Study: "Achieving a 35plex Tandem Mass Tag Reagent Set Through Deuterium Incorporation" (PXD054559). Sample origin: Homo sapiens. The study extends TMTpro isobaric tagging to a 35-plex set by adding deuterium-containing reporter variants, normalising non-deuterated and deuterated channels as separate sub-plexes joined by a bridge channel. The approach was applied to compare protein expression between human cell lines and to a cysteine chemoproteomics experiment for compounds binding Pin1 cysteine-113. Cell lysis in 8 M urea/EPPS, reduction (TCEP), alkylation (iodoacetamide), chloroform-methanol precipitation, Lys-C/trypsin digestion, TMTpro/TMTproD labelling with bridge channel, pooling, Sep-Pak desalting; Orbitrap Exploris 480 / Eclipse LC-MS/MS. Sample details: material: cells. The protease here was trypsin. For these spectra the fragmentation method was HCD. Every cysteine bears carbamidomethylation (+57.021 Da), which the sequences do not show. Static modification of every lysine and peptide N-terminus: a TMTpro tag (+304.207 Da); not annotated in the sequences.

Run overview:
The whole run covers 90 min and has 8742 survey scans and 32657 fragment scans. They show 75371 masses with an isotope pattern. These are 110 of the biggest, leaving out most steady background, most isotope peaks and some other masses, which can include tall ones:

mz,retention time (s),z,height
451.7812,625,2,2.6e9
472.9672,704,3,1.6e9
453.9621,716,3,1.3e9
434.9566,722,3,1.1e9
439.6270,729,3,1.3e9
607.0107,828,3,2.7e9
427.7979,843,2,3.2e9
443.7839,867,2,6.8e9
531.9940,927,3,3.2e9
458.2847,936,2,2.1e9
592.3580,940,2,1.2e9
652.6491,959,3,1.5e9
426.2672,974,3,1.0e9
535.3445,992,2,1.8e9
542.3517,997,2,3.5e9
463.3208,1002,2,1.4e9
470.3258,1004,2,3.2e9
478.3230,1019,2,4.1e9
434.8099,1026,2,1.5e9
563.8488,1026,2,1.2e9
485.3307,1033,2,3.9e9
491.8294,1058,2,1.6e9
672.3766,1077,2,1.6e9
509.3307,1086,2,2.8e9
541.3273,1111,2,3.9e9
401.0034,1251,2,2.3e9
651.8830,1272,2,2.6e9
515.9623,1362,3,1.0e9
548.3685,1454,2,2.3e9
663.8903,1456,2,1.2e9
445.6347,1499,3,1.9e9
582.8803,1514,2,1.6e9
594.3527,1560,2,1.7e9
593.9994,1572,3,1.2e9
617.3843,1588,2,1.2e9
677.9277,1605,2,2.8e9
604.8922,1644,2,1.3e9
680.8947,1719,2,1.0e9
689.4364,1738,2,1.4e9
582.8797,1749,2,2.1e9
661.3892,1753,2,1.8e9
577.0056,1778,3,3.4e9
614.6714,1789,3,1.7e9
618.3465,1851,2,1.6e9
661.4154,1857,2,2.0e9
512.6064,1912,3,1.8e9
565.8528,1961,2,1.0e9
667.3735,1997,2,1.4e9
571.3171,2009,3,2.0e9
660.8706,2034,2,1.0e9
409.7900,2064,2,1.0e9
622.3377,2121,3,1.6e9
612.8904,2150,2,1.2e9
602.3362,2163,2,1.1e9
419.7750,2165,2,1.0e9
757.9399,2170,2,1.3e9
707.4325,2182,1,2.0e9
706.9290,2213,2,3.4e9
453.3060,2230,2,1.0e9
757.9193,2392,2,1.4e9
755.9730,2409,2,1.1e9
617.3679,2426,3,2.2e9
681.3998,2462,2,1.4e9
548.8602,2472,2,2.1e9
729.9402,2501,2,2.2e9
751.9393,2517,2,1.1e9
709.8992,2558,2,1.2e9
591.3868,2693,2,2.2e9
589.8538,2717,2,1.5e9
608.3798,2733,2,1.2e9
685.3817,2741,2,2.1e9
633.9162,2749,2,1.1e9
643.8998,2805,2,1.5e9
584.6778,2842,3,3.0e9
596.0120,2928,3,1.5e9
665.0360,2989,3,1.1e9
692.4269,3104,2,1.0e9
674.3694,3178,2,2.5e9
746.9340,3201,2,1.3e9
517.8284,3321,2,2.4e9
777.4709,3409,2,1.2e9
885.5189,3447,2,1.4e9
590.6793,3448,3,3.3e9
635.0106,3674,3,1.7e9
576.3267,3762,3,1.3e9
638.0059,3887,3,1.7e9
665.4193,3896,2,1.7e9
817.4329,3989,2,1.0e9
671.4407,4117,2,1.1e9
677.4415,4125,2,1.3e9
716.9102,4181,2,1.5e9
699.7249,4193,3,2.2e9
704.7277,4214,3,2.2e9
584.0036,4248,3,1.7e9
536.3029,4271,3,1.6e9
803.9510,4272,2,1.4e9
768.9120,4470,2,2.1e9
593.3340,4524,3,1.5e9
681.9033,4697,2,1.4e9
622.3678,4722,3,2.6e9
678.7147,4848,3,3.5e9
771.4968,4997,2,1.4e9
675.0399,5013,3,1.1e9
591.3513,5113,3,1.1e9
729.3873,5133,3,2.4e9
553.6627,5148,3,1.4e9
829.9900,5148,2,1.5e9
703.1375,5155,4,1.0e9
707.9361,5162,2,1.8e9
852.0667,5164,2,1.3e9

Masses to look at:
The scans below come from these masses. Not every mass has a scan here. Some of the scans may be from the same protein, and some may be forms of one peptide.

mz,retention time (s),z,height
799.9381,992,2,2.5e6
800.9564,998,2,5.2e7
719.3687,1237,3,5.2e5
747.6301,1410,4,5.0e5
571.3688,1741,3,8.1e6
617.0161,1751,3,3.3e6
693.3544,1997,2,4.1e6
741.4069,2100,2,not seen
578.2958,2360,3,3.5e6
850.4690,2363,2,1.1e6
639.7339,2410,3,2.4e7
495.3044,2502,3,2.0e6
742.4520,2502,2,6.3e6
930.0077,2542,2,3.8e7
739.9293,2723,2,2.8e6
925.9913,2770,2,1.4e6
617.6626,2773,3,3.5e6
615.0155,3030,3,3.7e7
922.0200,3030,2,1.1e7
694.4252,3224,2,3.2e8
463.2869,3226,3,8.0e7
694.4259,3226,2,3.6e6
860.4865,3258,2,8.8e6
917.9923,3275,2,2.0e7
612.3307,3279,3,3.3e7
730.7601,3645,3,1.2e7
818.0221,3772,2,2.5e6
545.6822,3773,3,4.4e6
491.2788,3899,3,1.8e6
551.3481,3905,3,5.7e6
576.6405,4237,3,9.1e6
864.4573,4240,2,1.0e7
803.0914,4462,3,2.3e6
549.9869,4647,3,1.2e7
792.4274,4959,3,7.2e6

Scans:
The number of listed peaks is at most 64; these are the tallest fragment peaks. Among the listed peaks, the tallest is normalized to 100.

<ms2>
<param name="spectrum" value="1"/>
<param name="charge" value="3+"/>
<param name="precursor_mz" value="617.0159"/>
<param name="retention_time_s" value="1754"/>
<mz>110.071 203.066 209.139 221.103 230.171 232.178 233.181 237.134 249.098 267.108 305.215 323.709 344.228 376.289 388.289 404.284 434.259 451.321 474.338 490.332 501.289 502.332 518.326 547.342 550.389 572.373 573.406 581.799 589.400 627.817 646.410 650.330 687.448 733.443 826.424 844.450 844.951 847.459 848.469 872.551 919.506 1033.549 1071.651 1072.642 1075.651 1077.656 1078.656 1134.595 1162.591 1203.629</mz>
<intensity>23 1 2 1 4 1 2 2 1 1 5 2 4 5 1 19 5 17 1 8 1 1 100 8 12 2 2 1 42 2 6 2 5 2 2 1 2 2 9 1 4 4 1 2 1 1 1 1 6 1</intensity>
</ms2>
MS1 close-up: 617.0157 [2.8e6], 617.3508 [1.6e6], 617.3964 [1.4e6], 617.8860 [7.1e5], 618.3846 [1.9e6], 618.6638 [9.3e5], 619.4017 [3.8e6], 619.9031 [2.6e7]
Fragment annotation: 110.071 -> imm(H), 305.215 -> intact tag, 344.228 -> y3 2+, 434.259 -> b1, 451.321 -> y1, 501.289 -> y6 2+, 547.342 -> b2, 550.389 -> y2, 646.410 -> b3, 650.330 -> b9 2+, 687.448 -> y3, 733.443 -> b4, 848.469 -> b5, 919.506 -> b6, 1033.549 -> b7, 1134.595 -> a8, 1162.591 -> b8, 1203.629 -> y8
Sequence: ELVSDANQ[Deamidated]HVK
How sure: leaning
Alternative assignments: ELVSDAN[Deamidated]QHVK - doubtful

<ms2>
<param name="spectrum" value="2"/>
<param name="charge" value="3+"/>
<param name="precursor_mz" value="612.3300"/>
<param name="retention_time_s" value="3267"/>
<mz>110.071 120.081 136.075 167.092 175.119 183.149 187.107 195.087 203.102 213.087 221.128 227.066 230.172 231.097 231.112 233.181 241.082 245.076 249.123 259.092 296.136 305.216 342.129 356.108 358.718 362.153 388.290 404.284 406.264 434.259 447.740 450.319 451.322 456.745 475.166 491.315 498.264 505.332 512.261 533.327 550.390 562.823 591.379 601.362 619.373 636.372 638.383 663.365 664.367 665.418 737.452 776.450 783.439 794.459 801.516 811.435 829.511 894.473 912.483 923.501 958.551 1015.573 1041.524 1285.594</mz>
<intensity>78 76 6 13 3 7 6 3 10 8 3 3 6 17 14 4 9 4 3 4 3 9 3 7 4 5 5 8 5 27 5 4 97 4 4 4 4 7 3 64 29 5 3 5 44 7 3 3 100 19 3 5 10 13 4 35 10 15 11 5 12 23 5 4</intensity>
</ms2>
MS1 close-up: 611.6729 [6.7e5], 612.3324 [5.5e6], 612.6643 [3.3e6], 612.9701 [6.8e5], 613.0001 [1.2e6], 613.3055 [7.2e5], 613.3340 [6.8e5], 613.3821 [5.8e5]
Fragment annotation: 120.081 -> imm(F), 203.102 -> int TE-CO, 213.087 -> int TE-H2O, 221.128 -> int FT-CO, 227.066 -> int ED-H2O, 231.097 -> int TE, 231.112 -> int FT-H2O, 241.082 -> int EE-H2O, 245.076 -> int ED, 249.123 -> int FT, 259.092 -> int EE, 305.216 -> intact tag, 406.264 -> a1, 434.259 -> b1, 451.322 -> y1, 475.166 -> int TEED, 505.332 -> a2, 533.327 -> b2, 550.390 -> y2, 636.372 -> a3, 664.367 -> b3, 665.418 -> y3, 776.450 -> y4-H2O, 783.439 -> a4, 794.459 -> y4, 811.435 -> b4, 894.473 -> b5-H2O, 912.483 -> b5, 923.501 -> y5, 1041.524 -> b6, 1285.594 -> b8
Sequence: EVMFTEEDVK
How sure: confident
Alternative assignments: none close

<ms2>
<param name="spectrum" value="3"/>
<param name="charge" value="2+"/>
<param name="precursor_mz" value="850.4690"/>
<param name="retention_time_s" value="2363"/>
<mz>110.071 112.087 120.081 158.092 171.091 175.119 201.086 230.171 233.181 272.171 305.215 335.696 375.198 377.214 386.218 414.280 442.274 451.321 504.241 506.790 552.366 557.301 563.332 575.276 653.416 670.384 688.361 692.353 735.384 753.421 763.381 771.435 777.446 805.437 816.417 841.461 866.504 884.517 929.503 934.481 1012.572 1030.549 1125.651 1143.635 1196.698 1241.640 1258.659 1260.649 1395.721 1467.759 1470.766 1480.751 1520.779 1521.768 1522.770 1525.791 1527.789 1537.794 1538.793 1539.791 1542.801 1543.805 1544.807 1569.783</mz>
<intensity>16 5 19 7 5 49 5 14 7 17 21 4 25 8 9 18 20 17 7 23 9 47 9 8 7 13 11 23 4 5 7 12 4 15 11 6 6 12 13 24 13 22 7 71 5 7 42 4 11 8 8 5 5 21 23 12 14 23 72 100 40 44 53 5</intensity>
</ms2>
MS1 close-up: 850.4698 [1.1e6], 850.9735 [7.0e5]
Fragment annotation: 110.071 -> imm(H), 112.087 -> imm(R-NH3), 158.092 -> y1-NH3, 175.119 -> y1, 201.086 -> int AE, 305.215 -> intact tag, 375.198 -> y3, 414.280 -> a1, 442.274 -> b1, 504.241 -> y4, 506.790 -> b6 2+, 557.301 -> b2, 563.332 -> b7 2+, 575.276 -> y5, 670.384 -> b3, 688.361 -> y6, 753.421 -> b4-H2O, 771.435 -> b4, 816.417 -> y7, 841.461 -> parent-H2O 2+, 866.504 -> b5-H2O, 884.517 -> b5, 929.503 -> y8, 1012.572 -> b6, 1030.549 -> y9, 1125.651 -> b7, 1143.635 -> y10, 1196.698 -> b8, 1241.640 -> y11-NH3, 1258.659 -> y11
Sequence: HDITLQLAEAER
How sure: confident
Alternative assignments: none close

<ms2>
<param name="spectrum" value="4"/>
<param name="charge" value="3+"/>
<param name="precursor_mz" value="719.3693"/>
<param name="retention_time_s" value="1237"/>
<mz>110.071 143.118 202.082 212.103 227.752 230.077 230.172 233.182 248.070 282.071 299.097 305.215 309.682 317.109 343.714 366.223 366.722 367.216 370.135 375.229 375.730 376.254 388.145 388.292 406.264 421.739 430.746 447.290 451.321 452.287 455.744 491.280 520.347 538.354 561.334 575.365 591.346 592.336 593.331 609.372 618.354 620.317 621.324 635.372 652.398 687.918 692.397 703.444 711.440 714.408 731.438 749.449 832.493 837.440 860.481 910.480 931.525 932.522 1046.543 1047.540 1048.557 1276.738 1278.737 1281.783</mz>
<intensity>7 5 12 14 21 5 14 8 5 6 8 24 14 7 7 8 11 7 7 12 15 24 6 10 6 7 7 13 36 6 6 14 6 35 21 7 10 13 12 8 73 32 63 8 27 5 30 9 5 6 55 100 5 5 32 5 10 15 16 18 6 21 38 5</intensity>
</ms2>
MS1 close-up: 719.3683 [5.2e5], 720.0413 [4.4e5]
Fragment annotation: 202.082 -> int NS, 212.103 -> int PN, 230.077 -> int DN, 248.070 -> int SC, 299.097 -> int DNS-H2O, 305.215 -> intact tag, 317.109 -> int DNS, 366.223 -> y4-H2O 2+, 375.229 -> y4 2+, 376.254 -> b1, 388.145 -> int ADNS, 447.290 -> b2, 451.321 -> y1, 520.347 -> y2-H2O, 538.354 -> y2, 561.334 -> b3, 618.354 -> b4, 635.372 -> y3-NH3, 652.398 -> y3, 703.444 -> a5, 714.408 -> b5-NH3, 731.438 -> b5, 749.449 -> y4, 832.493 -> a6, 860.481 -> b6, 931.525 -> b7, 1046.543 -> b8, 1047.540 -> b8 isotope
Sequence: AANGLEADNSCPNSK
How sure: confident
Alternative assignments: none close

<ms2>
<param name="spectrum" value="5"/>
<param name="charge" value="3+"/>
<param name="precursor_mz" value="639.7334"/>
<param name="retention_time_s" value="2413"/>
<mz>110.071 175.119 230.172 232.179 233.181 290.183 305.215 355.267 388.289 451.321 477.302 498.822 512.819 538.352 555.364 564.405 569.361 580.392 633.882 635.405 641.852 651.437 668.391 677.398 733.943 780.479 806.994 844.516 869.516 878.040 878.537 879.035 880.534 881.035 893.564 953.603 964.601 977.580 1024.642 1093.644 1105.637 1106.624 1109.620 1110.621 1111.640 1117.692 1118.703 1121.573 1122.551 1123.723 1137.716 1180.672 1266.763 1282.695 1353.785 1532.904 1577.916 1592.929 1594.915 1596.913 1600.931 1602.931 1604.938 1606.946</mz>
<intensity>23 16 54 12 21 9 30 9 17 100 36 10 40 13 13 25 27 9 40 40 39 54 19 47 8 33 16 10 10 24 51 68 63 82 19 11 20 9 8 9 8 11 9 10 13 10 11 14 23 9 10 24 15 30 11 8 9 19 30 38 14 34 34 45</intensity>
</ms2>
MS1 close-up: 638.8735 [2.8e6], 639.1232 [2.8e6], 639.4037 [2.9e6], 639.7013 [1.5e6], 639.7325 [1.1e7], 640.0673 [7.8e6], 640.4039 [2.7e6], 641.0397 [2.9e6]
Fragment annotation: 305.215 -> intact tag, 451.321 -> y1, 477.302 -> b3 2+, 512.819 -> b4 2+, 564.405 -> y2, 569.361 -> b5 2+, 633.882 -> b6 2+, 651.437 -> y3, 668.391 -> b7-H2O 2+, 677.398 -> b7 2+, 733.943 -> b8 2+, 780.479 -> y4, 893.564 -> y5, 953.603 -> b3, 964.601 -> y6, 1093.644 -> y7, 1137.716 -> b5, 1180.672 -> y8, 1266.763 -> b6, 1353.785 -> b7
Sequence: KSEALESIK
How sure: confident
Alternative assignments: none close

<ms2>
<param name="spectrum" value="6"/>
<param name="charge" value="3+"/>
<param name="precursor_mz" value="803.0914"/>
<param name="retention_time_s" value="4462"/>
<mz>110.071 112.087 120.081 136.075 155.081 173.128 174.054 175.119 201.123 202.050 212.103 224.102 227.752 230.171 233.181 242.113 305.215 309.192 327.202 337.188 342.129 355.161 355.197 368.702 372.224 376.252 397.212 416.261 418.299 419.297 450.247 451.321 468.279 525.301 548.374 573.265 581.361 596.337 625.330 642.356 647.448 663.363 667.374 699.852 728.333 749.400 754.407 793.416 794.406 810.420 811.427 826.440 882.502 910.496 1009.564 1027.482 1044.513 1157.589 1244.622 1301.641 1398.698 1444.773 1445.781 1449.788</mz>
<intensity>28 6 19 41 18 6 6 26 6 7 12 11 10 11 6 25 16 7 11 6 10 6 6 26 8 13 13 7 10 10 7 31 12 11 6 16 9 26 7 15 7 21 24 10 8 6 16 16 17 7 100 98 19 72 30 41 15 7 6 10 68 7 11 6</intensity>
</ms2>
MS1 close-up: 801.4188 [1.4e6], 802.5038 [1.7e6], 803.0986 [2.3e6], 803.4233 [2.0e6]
Fragment annotation: 112.087 -> imm(R-NH3), 136.075 -> imm(Y), 155.081 -> int PG, 173.128 -> int SL-CO, 175.119 -> y1, 201.123 -> int SL, 224.102 -> int PGS-H2O, 242.113 -> int PGS, 305.215 -> intact tag, 355.161 -> int PEQ, 355.197 -> int PGSL, 416.261 -> y3, 468.279 -> b1, 525.301 -> b2, 573.265 -> int PGSLW[Dioxidation], 596.337 -> b3, 625.330 -> y5-NH3, 642.356 -> y5, 667.374 -> b4, 699.852 -> y12 2+, 754.407 -> b5, 793.416 -> b6-H2O, 811.427 -> b6, 826.440 -> y7, 882.502 -> a7, 910.496 -> b7, 1009.564 -> b8, 1027.482 -> y8-NH3, 1044.513 -> y8, 1157.589 -> y9, 1244.622 -> y10, 1301.641 -> y11, 1398.698 -> y12
Sequence: YGAASGVVPGSLW[Dioxidation]PSPEQLR
How sure: fairly confident
Alternative assignments: none close

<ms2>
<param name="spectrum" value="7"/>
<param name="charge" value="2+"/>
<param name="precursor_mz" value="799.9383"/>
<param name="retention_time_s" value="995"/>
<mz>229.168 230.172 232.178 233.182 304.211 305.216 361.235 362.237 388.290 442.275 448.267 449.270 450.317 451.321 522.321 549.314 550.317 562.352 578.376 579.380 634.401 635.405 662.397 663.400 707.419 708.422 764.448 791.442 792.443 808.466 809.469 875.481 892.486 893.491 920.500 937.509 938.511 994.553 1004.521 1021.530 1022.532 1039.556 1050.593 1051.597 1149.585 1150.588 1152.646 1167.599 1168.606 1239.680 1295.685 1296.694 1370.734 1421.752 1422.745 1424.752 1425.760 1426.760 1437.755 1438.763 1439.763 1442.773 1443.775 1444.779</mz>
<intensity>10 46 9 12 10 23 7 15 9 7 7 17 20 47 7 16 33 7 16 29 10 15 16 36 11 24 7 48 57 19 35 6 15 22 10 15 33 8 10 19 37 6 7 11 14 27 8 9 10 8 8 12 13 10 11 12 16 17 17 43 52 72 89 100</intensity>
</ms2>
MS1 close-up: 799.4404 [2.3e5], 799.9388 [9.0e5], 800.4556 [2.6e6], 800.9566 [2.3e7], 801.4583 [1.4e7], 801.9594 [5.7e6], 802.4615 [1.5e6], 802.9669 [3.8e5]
Fragment annotation: no assignments
Sequence: unassigned

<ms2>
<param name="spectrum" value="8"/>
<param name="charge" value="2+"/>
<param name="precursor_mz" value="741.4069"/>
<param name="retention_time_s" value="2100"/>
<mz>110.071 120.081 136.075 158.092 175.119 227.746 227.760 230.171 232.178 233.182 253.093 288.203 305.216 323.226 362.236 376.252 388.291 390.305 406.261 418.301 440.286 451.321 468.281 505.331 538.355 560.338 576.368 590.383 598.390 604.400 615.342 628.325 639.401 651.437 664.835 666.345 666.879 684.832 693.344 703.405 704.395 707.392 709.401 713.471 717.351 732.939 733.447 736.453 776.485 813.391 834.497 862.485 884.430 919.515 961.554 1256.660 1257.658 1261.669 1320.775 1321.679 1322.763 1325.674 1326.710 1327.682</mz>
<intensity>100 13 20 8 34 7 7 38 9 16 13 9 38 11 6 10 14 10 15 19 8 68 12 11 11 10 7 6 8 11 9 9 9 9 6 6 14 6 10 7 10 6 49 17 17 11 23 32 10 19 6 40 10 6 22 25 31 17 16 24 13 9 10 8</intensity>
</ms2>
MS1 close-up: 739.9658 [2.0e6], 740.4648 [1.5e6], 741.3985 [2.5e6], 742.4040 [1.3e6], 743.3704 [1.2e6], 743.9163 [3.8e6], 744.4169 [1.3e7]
Fragment annotation: 120.081 -> imm(F), 136.075 -> imm(Y), 305.216 -> intact tag, 440.286 -> a1, 451.321 -> y1, 468.281 -> b1, 598.390 -> y2, 813.391 -> b4, 884.430 -> b5
Sequence: YCANAFK
How sure: fairly confident
Alternative assignments: none close

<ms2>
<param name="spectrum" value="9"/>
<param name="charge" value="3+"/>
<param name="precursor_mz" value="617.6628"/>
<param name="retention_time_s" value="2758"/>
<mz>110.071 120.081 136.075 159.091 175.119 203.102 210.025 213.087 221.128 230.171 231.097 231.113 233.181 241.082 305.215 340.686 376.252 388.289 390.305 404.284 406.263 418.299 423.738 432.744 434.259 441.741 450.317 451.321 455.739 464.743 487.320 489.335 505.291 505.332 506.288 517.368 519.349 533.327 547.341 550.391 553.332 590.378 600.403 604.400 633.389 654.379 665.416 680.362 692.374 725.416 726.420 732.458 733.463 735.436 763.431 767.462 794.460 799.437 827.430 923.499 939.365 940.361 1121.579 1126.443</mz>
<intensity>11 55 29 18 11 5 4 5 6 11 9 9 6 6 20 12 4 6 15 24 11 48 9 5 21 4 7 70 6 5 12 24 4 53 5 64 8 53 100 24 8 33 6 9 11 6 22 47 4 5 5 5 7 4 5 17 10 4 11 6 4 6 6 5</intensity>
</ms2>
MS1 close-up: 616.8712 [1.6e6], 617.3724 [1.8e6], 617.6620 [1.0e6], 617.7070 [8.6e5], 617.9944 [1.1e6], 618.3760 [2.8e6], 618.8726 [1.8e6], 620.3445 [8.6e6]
Relative to scan 2, this peptide measures about 16.00 Da heavier. The peaks in common include scan 2's b1, b2, y1, y2, y3, y4 and y5. Moved by the same mass: scan 2's b3 to 680.362, b4 to 827.430.
Fragment annotation: 120.081 -> imm(F), 305.215 -> intact tag, 406.263 -> a1, 434.259 -> b1, 451.321 -> y1, 505.332 -> a2, 533.327 -> b2, 550.391 -> y2, 665.416 -> y3, 680.362 -> b3, 763.431 -> b4-CH4SO, 794.460 -> y4, 799.437 -> a4, 827.430 -> b4, 923.499 -> y5
Sequence: EVM[Oxidation]FTEEDVK
How sure: confident
Alternative assignments: none close

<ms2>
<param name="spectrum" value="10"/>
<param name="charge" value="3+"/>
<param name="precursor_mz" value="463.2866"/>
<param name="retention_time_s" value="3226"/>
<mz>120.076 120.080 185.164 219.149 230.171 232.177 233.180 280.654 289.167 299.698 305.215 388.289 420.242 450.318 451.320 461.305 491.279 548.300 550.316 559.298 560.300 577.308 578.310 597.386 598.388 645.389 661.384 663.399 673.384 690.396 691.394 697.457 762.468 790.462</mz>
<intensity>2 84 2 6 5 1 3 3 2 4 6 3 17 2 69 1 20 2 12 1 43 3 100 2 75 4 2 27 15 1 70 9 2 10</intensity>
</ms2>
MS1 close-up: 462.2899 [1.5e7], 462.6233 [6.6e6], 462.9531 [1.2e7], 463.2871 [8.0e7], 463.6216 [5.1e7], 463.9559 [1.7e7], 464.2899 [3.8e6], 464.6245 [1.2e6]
Fragment annotation: 120.080 -> imm(F), 299.698 -> y2 2+, 305.215 -> intact tag, 420.242 -> b1, 451.320 -> y1, 491.279 -> b2, 550.316 -> a3, 560.300 -> b3-H2O, 578.310 -> b3, 598.388 -> y2, 663.399 -> a4, 673.384 -> b4-H2O, 691.394 -> b4, 697.457 -> y3, 762.468 -> a5, 790.462 -> b5
Sequence: DASLVFK
How sure: confident
Alternative assignments: none close

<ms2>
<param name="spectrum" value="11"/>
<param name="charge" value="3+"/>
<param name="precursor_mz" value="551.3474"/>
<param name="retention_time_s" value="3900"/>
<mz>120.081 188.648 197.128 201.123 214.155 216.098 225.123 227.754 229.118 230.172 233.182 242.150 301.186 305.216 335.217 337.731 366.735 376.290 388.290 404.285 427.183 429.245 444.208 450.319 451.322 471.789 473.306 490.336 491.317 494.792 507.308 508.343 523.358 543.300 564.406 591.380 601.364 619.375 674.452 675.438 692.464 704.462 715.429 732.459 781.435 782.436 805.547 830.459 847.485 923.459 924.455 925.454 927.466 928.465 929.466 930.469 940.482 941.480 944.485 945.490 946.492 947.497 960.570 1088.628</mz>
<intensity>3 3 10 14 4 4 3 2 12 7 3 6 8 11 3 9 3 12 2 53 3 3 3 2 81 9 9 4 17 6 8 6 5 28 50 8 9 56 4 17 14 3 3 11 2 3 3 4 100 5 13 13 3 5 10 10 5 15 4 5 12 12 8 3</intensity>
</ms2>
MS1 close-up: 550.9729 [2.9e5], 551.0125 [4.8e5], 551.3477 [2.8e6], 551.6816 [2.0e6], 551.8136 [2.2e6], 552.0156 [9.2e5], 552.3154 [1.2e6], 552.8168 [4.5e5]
Fragment annotation: 201.123 -> int LD-CO, 214.155 -> int QL-CO, 216.098 -> int SQ, 229.118 -> int LD, 242.150 -> int QL, 305.216 -> intact tag, 376.290 -> a1, 404.285 -> b1, 444.208 -> int SQLD, 451.322 -> y1, 473.306 -> b2-H2O, 491.317 -> b2, 564.406 -> y2, 591.380 -> a3, 601.364 -> b3-H2O, 619.375 -> b3, 674.452 -> y3-H2O, 675.438 -> y3-NH3, 692.464 -> y3, 704.462 -> a4, 715.429 -> b4-NH3, 732.459 -> b4, 805.547 -> y4, 830.459 -> b5-NH3, 847.485 -> b5, 960.570 -> b6, 1088.628 -> b7
Sequence: VSQLDIQIK
How sure: confident
Alternative assignments: none close

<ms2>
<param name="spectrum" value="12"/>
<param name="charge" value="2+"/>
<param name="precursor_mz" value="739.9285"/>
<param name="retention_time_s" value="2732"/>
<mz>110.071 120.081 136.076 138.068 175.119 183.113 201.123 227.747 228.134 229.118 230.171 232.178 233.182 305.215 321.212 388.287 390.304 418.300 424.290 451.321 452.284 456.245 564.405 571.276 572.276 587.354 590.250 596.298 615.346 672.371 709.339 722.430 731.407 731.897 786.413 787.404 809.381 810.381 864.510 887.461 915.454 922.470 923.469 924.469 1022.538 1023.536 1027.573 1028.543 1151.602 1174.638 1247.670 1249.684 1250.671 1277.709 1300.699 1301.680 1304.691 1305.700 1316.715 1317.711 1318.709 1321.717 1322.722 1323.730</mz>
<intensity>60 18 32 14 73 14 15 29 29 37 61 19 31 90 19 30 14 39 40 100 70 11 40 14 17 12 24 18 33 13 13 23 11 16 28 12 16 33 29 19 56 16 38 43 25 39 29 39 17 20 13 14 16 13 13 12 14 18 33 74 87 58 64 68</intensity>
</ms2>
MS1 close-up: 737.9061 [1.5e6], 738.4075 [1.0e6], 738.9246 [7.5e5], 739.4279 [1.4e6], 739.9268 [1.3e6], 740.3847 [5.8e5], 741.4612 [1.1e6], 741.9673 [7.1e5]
Fragment annotation: 120.081 -> imm(F), 136.076 -> imm(Y), 305.215 -> intact tag, 424.290 -> a1, 451.321 -> y1, 452.284 -> b1, 564.405 -> y2, 587.354 -> a2, 615.346 -> b2, 672.371 -> b3, 786.413 -> b4, 864.510 -> y5, 887.461 -> a5, 915.454 -> b5, 1027.573 -> y6, 1028.543 -> b6
Sequence: FYGNELK
How sure: confident
Alternative assignments: none close

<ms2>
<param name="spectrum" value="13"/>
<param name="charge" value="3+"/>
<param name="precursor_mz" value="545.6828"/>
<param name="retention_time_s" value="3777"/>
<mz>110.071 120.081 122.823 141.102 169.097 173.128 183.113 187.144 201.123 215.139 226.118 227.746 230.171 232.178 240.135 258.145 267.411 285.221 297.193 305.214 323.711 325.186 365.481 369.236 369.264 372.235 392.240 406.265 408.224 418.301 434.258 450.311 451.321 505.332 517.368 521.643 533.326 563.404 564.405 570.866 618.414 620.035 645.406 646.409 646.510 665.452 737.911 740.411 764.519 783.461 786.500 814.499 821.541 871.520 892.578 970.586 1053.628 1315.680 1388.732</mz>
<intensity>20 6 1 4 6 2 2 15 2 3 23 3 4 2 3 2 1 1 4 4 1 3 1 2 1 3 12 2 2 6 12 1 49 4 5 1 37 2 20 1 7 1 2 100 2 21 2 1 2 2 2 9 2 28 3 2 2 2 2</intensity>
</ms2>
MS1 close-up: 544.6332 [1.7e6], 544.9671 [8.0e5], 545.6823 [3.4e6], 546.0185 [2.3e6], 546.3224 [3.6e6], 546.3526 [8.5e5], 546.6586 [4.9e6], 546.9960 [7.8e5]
Fragment annotation: 141.102 -> int PA-CO, 169.097 -> int PA, 173.128 -> int VT-CO, 183.113 -> int VT-H2O, 187.144 -> int TI-CO, 201.123 -> int VT, 215.139 -> int TI, 226.118 -> int PAG, 240.135 -> int GVT-H2O, 258.145 -> int GVT, 305.214 -> intact tag, 325.186 -> int PAGV, 406.265 -> a1, 434.258 -> b1, 451.321 -> y1, 505.332 -> a2, 533.326 -> b2, 564.405 -> y2, 618.414 -> a3, 646.409 -> b3, 665.452 -> y3, 764.519 -> y4, 786.500 -> a5, 814.499 -> b5, 821.541 -> y5, 871.520 -> b6, 892.578 -> y6, 970.586 -> b7, 1053.628 -> b8-H2O
Sequence: EVLPAGVTIK
How sure: confident
Alternative assignments: none close

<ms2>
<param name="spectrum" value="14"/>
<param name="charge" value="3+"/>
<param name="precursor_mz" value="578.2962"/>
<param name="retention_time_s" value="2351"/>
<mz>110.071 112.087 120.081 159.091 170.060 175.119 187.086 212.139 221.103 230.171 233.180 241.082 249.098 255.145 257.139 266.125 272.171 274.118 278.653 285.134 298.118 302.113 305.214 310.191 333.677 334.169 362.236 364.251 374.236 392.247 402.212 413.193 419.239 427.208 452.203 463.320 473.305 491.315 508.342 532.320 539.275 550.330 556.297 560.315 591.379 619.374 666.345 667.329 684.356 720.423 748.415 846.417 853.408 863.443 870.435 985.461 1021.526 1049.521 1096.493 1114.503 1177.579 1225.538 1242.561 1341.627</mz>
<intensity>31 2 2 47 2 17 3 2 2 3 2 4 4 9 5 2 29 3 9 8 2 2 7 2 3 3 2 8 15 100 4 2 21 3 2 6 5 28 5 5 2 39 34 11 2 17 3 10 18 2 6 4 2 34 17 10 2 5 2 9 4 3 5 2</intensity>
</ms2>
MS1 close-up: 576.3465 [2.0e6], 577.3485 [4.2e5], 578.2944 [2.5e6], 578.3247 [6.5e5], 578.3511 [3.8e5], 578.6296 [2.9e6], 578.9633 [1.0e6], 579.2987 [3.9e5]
Fragment annotation: 110.071 -> imm(H), 112.087 -> imm(R-NH3), 120.081 -> imm(F), 159.091 -> imm(W), 175.119 -> y1, 255.145 -> y2-NH3, 257.139 -> int HF-CO, 266.125 -> int QH, 272.171 -> y2, 274.118 -> int DW-CO, 278.653 -> y4 2+, 285.134 -> int HF, 302.113 -> int DW, 305.214 -> intact tag, 334.169 -> y5-NH3 2+, 364.251 -> a1, 392.247 -> b1, 402.212 -> y3-NH3, 413.193 -> int QHF, 419.239 -> y3, 427.208 -> y6-NH3 2+, 452.203 -> int WQH, 463.320 -> a2, 473.305 -> b2-H2O, 491.315 -> b2, 539.275 -> y4-NH3, 556.297 -> y4, 591.379 -> a3, 619.374 -> b3, 667.329 -> y5-NH3, 684.356 -> y5, 720.423 -> a4, 748.415 -> b4, 846.417 -> b5-NH3, 853.408 -> y6-NH3, 863.443 -> b5, 870.435 -> y6, 985.461 -> y7, 1021.526 -> a6, 1049.521 -> b6, 1096.493 -> y8-H2O, 1114.503 -> y8, 1177.579 -> b7, 1225.538 -> y9-NH3, 1242.561 -> y9, 1341.627 -> y10
Sequence: SVQEDWQHFPR
How sure: confident
Alternative assignments: none close

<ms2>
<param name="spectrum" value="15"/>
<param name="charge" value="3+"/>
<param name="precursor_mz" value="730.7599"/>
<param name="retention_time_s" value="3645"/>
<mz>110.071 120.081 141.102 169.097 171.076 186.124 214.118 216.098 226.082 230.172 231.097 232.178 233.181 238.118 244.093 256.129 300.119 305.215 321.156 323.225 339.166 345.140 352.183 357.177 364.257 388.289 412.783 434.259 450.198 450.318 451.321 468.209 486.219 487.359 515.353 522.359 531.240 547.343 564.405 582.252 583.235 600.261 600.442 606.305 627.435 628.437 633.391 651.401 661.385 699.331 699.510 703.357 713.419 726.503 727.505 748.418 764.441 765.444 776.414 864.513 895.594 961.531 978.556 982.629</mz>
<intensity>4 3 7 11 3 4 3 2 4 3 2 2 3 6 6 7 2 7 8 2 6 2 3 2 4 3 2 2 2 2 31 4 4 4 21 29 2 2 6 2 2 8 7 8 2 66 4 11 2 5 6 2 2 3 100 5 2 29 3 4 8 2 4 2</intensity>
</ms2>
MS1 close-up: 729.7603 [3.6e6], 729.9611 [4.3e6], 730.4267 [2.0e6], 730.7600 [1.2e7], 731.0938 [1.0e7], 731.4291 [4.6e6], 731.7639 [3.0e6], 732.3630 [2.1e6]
Fragment annotation: 141.102 -> int PA-CO, 169.097 -> int PA, 186.124 -> int NV-CO, 214.118 -> int NV, 216.098 -> int EN-CO, 226.082 -> int EN-H2O, 231.097 -> int TE, 238.118 -> int PAS-H2O, 244.093 -> int EN, 256.129 -> int PAS, 305.215 -> intact tag, 345.140 -> int TEN, 357.177 -> int PAST, 451.321 -> y1, 486.219 -> int PASTE, 487.359 -> a2, 515.353 -> b2, 522.359 -> y2, 600.261 -> int PASTEN, 600.442 -> a3, 628.437 -> b3, 633.391 -> y3-H2O, 651.401 -> y3, 699.510 -> a4, 727.505 -> b4, 748.418 -> y4-NH3, 765.444 -> y4, 864.513 -> y5, 895.594 -> b6, 961.531 -> y6-NH3, 978.556 -> y6, 982.629 -> b7
Sequence: PLLVPASTENVNEAK
How sure: confident
Alternative assignments: none close

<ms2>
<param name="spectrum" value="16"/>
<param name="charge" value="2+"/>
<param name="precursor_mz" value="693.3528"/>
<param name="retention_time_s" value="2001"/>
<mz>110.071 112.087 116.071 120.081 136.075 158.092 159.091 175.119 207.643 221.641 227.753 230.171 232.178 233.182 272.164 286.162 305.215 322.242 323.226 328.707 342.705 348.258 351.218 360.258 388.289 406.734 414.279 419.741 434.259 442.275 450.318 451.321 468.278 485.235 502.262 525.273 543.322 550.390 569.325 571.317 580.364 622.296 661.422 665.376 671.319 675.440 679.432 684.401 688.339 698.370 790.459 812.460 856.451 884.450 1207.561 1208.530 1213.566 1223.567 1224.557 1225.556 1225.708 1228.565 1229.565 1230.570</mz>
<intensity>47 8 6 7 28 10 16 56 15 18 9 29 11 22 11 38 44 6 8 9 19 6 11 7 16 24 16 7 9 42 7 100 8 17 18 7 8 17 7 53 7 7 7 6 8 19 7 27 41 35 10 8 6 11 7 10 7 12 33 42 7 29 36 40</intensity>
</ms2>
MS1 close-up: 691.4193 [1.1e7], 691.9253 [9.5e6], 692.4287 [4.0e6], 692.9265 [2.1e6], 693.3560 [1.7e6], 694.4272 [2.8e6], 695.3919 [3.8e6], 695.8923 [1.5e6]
Fragment annotation: 112.087 -> imm(R-NH3), 136.075 -> imm(Y), 158.092 -> y1-NH3, 159.091 -> imm(W), 175.119 -> y1, 305.215 -> intact tag, 468.278 -> b1, 485.235 -> y4-NH3, 502.262 -> y4, 569.325 -> b2, 671.319 -> y5-NH3, 688.339 -> y5, 698.370 -> b3, 856.451 -> a4, 884.450 -> b4
Sequence: YTEWPTER
How sure: confident
Alternative assignments: none close

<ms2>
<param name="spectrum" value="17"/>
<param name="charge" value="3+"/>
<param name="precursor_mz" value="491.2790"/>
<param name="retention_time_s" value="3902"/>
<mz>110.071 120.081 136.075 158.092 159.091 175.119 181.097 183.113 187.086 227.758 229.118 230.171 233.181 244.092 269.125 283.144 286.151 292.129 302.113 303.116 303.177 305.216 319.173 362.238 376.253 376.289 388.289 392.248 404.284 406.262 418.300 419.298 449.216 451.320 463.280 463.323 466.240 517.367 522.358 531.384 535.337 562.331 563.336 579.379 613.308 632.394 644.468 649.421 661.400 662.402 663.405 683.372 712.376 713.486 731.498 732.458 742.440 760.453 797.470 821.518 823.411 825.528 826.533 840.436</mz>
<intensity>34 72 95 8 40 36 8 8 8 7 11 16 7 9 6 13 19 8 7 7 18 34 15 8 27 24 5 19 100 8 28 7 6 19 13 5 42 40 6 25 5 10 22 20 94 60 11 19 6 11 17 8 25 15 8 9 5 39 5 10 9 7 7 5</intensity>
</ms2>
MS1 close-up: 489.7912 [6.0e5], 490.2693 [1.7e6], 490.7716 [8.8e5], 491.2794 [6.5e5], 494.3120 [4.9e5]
Fragment annotation: 120.081 -> imm(F), 136.075 -> imm(Y), 158.092 -> y1-NH3, 175.119 -> y1, 229.118 -> int LD, 244.092 -> int DQ, 286.151 -> y2-NH3, 292.129 -> int YQ, 303.177 -> y2, 305.216 -> intact tag, 376.289 -> a1, 404.284 -> b1, 449.216 -> y3-NH3, 466.240 -> y3, 517.367 -> b2, 613.308 -> y4, 632.394 -> b3, 712.376 -> y5, 732.458 -> a4, 742.440 -> b4-H2O, 760.453 -> b4, 823.411 -> y6-NH3, 840.436 -> y6
Sequence: VLDQVFYQR
How sure: confident
Alternative assignments: none close

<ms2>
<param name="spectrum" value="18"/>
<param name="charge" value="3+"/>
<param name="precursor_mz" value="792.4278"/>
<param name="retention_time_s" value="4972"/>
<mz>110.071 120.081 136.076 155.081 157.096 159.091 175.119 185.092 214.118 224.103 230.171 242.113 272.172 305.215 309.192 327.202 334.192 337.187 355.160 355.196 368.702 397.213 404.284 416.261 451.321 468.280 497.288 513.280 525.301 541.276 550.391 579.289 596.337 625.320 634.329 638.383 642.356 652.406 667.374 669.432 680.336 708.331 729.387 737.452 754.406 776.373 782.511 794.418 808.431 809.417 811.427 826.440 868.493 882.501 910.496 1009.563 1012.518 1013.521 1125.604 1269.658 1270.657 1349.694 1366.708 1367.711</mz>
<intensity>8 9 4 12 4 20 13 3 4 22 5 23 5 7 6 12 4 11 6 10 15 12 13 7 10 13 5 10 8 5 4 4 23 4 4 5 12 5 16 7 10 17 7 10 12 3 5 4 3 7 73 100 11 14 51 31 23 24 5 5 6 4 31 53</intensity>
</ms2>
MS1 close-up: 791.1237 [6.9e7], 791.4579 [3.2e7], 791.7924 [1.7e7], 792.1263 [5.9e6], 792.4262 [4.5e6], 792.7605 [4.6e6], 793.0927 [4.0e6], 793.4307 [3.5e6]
Relative to scan 6, the neutral mass is about 31.99 Da lighter. The peaks in common include scan 6's b5, b6, b7, b8, y1, y3, y5 and y7. Shifted by that mass: scan 6's y8 to 1012.518, y9 to 1125.604, y11 to 1269.658, y12 to 1366.708.
Fragment annotation: 136.076 -> imm(Y), 155.081 -> int PG, 157.096 -> int GV, 159.091 -> imm(W), 175.119 -> y1, 185.092 -> int PS, 224.103 -> int PGS-H2O, 242.113 -> int PGS, 305.215 -> intact tag, 355.160 -> int PEQ, 355.196 -> int PGSL, 416.261 -> y3, 468.280 -> b1, 525.301 -> b2, 541.276 -> int PGSLW, 596.337 -> b3, 642.356 -> y5, 667.374 -> b4, 729.387 -> y6, 754.406 -> b5, 808.431 -> y7-H2O, 809.417 -> y7-NH3, 811.427 -> b6, 826.440 -> y7, 882.501 -> a7, 910.496 -> b7, 1009.563 -> b8, 1012.518 -> y8, 1013.521 -> y8 isotope, 1125.604 -> y9, 1269.658 -> y11, 1270.657 -> y11 isotope, 1349.694 -> y12-NH3, 1366.708 -> y12
Sequence: YGAASGVVPGSLWPSPEQLR
How sure: confident
Alternative assignments: none close

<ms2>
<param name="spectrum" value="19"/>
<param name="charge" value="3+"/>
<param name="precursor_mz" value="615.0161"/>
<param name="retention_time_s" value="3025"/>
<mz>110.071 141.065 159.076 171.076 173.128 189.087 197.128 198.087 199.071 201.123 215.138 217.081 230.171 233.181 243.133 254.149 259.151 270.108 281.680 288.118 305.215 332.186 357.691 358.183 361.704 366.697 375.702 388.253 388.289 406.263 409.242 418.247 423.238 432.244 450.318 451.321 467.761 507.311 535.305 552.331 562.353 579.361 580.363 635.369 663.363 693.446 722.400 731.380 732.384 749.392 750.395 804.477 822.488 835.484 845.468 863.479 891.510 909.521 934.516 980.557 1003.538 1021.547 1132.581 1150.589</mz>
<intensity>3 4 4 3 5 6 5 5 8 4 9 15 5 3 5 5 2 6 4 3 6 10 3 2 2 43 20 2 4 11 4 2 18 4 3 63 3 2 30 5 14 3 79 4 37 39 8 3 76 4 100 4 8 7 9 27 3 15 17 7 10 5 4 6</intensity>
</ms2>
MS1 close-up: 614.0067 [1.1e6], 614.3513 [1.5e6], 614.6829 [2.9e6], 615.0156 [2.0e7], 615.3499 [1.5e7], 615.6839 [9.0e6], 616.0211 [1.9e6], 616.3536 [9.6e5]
Fragment annotation: 141.065 -> int AS-H2O, 159.076 -> int AS, 173.128 -> int SL-CO, 189.087 -> int SE-CO, 199.071 -> int SE-H2O, 201.123 -> int SL, 215.138 -> int EL-CO, 217.081 -> int SE, 243.133 -> int EL, 270.108 -> int ASE-H2O, 281.680 -> y2-H2O 2+, 288.118 -> int ASE, 305.215 -> intact tag, 406.263 -> b1, 451.321 -> y1, 507.311 -> a2, 535.305 -> b2, 562.353 -> y2-H2O, 580.363 -> y2, 635.369 -> a3, 663.363 -> b3, 693.446 -> y3, 722.400 -> a4, 732.384 -> b4-H2O, 750.395 -> b4, 804.477 -> y4-H2O, 822.488 -> y4, 835.484 -> a5, 845.468 -> b5-H2O, 863.479 -> b5, 891.510 -> y5-H2O, 909.521 -> y5, 934.516 -> b6, 980.557 -> y6, 1003.538 -> b7-H2O, 1021.547 -> b7, 1132.581 -> b8-H2O, 1150.589 -> b8
Sequence: TEQSLASELEK
How sure: confident
Alternative assignments: none close

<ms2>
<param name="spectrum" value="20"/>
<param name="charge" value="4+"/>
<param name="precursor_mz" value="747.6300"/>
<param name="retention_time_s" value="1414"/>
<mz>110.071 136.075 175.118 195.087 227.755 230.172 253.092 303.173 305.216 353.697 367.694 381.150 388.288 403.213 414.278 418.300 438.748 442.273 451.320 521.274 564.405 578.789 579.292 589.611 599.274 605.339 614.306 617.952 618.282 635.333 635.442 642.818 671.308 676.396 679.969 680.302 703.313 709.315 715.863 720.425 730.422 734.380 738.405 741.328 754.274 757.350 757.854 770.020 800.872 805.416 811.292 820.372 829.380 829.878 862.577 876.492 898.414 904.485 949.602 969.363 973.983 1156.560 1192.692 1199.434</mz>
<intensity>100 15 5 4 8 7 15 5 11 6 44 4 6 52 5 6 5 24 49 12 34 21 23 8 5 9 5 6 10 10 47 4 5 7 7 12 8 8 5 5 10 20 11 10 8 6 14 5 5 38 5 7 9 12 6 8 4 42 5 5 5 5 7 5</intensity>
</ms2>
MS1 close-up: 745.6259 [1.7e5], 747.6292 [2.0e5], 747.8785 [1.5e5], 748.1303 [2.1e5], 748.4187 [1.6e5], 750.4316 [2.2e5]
Fragment annotation: 110.071 -> imm(H), 136.075 -> imm(Y), 195.087 -> int GH, 253.092 -> int HD, 303.173 -> b2 2+, 305.216 -> intact tag, 367.694 -> b3 2+, 381.150 -> int HDAG, 403.213 -> b4 2+, 414.278 -> a1, 442.273 -> b1, 451.320 -> y1, 521.274 -> b6 2+, 564.405 -> y2, 578.789 -> b7 2+, 579.292 -> b7 2+ isotope, 605.339 -> b2, 614.306 -> b8 2+, 617.952 -> b15 3+, 618.282 -> b15 3+ isotope, 635.442 -> y3, 642.818 -> b9 2+, 679.969 -> b17 3+, 680.302 -> b17 3+ isotope, 734.380 -> b3, 757.350 -> b11 2+, 757.854 -> b11 2+ isotope, 800.872 -> b12 2+, 805.416 -> b4, 820.372 -> b13-H2O 2+, 829.380 -> b13 2+, 829.878 -> b13 2+ isotope, 862.577 -> y5, 876.492 -> a5, 904.485 -> b5, 949.602 -> y6, 1192.692 -> y9
Sequence: HYEAVHDAGNDSGHGGESNLALK via the M+1 peak
How sure: confident
Alternative assignments: none close

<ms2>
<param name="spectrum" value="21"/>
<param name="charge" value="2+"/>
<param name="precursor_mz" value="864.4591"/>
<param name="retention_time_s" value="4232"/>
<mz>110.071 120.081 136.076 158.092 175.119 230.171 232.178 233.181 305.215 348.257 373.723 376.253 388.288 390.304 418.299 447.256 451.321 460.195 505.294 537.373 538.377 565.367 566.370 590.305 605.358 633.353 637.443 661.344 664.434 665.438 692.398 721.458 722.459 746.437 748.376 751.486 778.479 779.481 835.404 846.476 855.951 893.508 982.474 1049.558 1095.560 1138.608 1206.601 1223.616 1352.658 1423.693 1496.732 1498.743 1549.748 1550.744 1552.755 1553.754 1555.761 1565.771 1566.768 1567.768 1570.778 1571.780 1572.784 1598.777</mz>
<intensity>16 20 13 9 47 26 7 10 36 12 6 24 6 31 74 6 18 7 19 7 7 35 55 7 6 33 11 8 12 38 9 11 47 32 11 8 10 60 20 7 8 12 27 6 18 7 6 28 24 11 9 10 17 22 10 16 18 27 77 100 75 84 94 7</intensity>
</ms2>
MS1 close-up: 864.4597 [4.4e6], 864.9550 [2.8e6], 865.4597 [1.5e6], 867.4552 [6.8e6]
Fragment annotation: 120.081 -> imm(F), 158.092 -> y1-NH3, 175.119 -> y1, 305.215 -> intact tag, 348.257 -> a1, 376.253 -> b1, 460.195 -> y4-NH3, 505.294 -> b2, 590.305 -> y5, 605.358 -> a3, 633.353 -> b3, 661.344 -> y6, 746.437 -> b4, 748.376 -> y7, 835.404 -> y8, 855.951 -> parent-NH3 2+, 893.508 -> b5, 982.474 -> y9, 1049.558 -> b7-H2O, 1095.560 -> y10, 1138.608 -> b8, 1206.601 -> y11-NH3, 1223.616 -> y11, 1352.658 -> y12
Sequence: AEQLFSSALCAAR
How sure: confident
Alternative assignments: none close

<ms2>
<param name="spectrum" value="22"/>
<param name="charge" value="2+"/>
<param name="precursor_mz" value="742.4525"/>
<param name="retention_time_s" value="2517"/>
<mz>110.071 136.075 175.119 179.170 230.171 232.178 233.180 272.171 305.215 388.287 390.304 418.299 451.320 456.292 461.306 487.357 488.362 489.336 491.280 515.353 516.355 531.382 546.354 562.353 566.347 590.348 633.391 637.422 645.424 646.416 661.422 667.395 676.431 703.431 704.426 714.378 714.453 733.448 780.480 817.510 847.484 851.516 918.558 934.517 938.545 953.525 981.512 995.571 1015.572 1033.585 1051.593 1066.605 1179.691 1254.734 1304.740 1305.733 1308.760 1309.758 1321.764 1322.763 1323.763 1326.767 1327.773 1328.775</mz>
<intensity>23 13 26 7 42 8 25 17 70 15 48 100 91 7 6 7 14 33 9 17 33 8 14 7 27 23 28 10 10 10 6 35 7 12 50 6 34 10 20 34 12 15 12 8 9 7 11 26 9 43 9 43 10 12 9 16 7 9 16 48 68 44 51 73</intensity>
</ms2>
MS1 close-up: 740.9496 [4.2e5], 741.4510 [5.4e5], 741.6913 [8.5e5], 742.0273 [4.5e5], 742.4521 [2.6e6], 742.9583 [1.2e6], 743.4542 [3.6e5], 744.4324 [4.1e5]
Fragment annotation: 305.215 -> intact tag, 390.304 -> a1, 418.299 -> b1, 451.320 -> y1, 489.336 -> b2, 546.354 -> b3, 566.347 -> y2, 633.391 -> b4, 667.395 -> y3, 676.431 -> a5, 704.426 -> b5, 733.448 -> parent-H2O 2+, 780.480 -> y4, 817.510 -> b6, 851.516 -> y5, 918.558 -> b7, 938.545 -> y6, 995.571 -> y7, 1015.572 -> b8-H2O, 1033.585 -> b8, 1066.605 -> y8
Sequence: LAGSALTDK
How sure: confident
Alternative assignments: none close

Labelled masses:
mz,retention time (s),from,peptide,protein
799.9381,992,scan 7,unknown,-
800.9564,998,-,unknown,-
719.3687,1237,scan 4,AANGLEADNSCPNSK,LUZP1
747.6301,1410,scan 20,HYEAVHDAGNDSGHGGESNLALK via the M+1 peak,EEA1
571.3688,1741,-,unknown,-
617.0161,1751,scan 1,ELVSDANQ[Deamidated]HVK (site uncertain),PPP2R1A
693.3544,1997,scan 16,YTEWPTER,ARHGEF12
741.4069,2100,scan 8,YCANAFK,ABCE1
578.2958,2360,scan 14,SVQEDWQHFPR,ARHGEF12
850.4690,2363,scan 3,HDITLQLAEAER,LUZP1
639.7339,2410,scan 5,KSEALESIK,EEA1
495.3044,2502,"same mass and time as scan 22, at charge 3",LAGSALTDK,ARHGEF12
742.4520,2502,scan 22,LAGSALTDK,ARHGEF12
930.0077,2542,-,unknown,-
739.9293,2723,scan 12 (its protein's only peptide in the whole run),FYGNELK,POLK (rests on one peptide)
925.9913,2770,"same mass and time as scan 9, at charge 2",EVM[Oxidation]FTEEDVK,RPS6KA1 (or a close relative)
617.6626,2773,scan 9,EVM[Oxidation]FTEEDVK,RPS6KA1 (or a close relative)
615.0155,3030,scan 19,TEQSLASELEK,LUZP1
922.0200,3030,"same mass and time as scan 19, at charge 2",TEQSLASELEK,LUZP1
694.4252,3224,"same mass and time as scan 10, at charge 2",DASLVFK,ABCE1
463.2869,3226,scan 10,DASLVFK,ABCE1
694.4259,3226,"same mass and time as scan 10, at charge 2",DASLVFK,ABCE1
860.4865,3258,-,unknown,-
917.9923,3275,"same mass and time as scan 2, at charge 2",EVMFTEEDVK,RPS6KA1 (or a close relative)
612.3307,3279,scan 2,EVMFTEEDVK,RPS6KA1 (or a close relative)
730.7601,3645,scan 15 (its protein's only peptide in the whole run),PLLVPASTENVNEAK,"ITIH4 of Bos taurus, a contaminant (rests on one peptide)"
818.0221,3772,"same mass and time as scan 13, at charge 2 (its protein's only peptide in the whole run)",EVLPAGVTIK,NFATC2 (rests on one peptide)
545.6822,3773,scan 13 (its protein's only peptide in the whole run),EVLPAGVTIK,NFATC2 (rests on one peptide)
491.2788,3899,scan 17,VLDQVFYQR,ARHGEF12
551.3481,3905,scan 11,VSQLDIQIK,EEA1
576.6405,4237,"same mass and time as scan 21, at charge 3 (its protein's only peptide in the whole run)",AEQLFSSALCAAR,PDXP (rests on one peptide)
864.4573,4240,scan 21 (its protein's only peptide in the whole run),AEQLFSSALCAAR,PDXP (rests on one peptide)
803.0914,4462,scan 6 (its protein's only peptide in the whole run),YGAASGVVPGSLW[Dioxidation]PSPEQLR,GADD45GIP1 (rests on one peptide)
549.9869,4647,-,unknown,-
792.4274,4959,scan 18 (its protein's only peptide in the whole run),YGAASGVVPGSLWPSPEQLR,GADD45GIP1 (rests on one peptide)

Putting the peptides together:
- Scans 3, 4 and 19: 3 peptides of Leucine zipper protein 1 (LUZP1, Q86V48). These scans cover residues 175-185, 584-598 and 849-860 of its 1076 residues.
- Scans 5, 11 and 20: 3 peptides of Early endosome antigen 1 (EEA1, Q15075). These scans cover residues 59-81, 637-645 and 791-799 of its 1411 residues.
- Scans 8 and 10: 2 peptides of ATP-binding cassette sub-family E member 1 (ABCE1, P61221). These scans cover residues 87-93 and 326-332 of its 599 residues.
- Scans 14, 16, 17 and 22: 4 peptides of Rho guanine nucleotide exchange factor 12 (ARHGEF12, Q9NZN5). These scans cover residues 808-816, 950-957, 1273-1283 and 1531-1539 of its 1544 residues.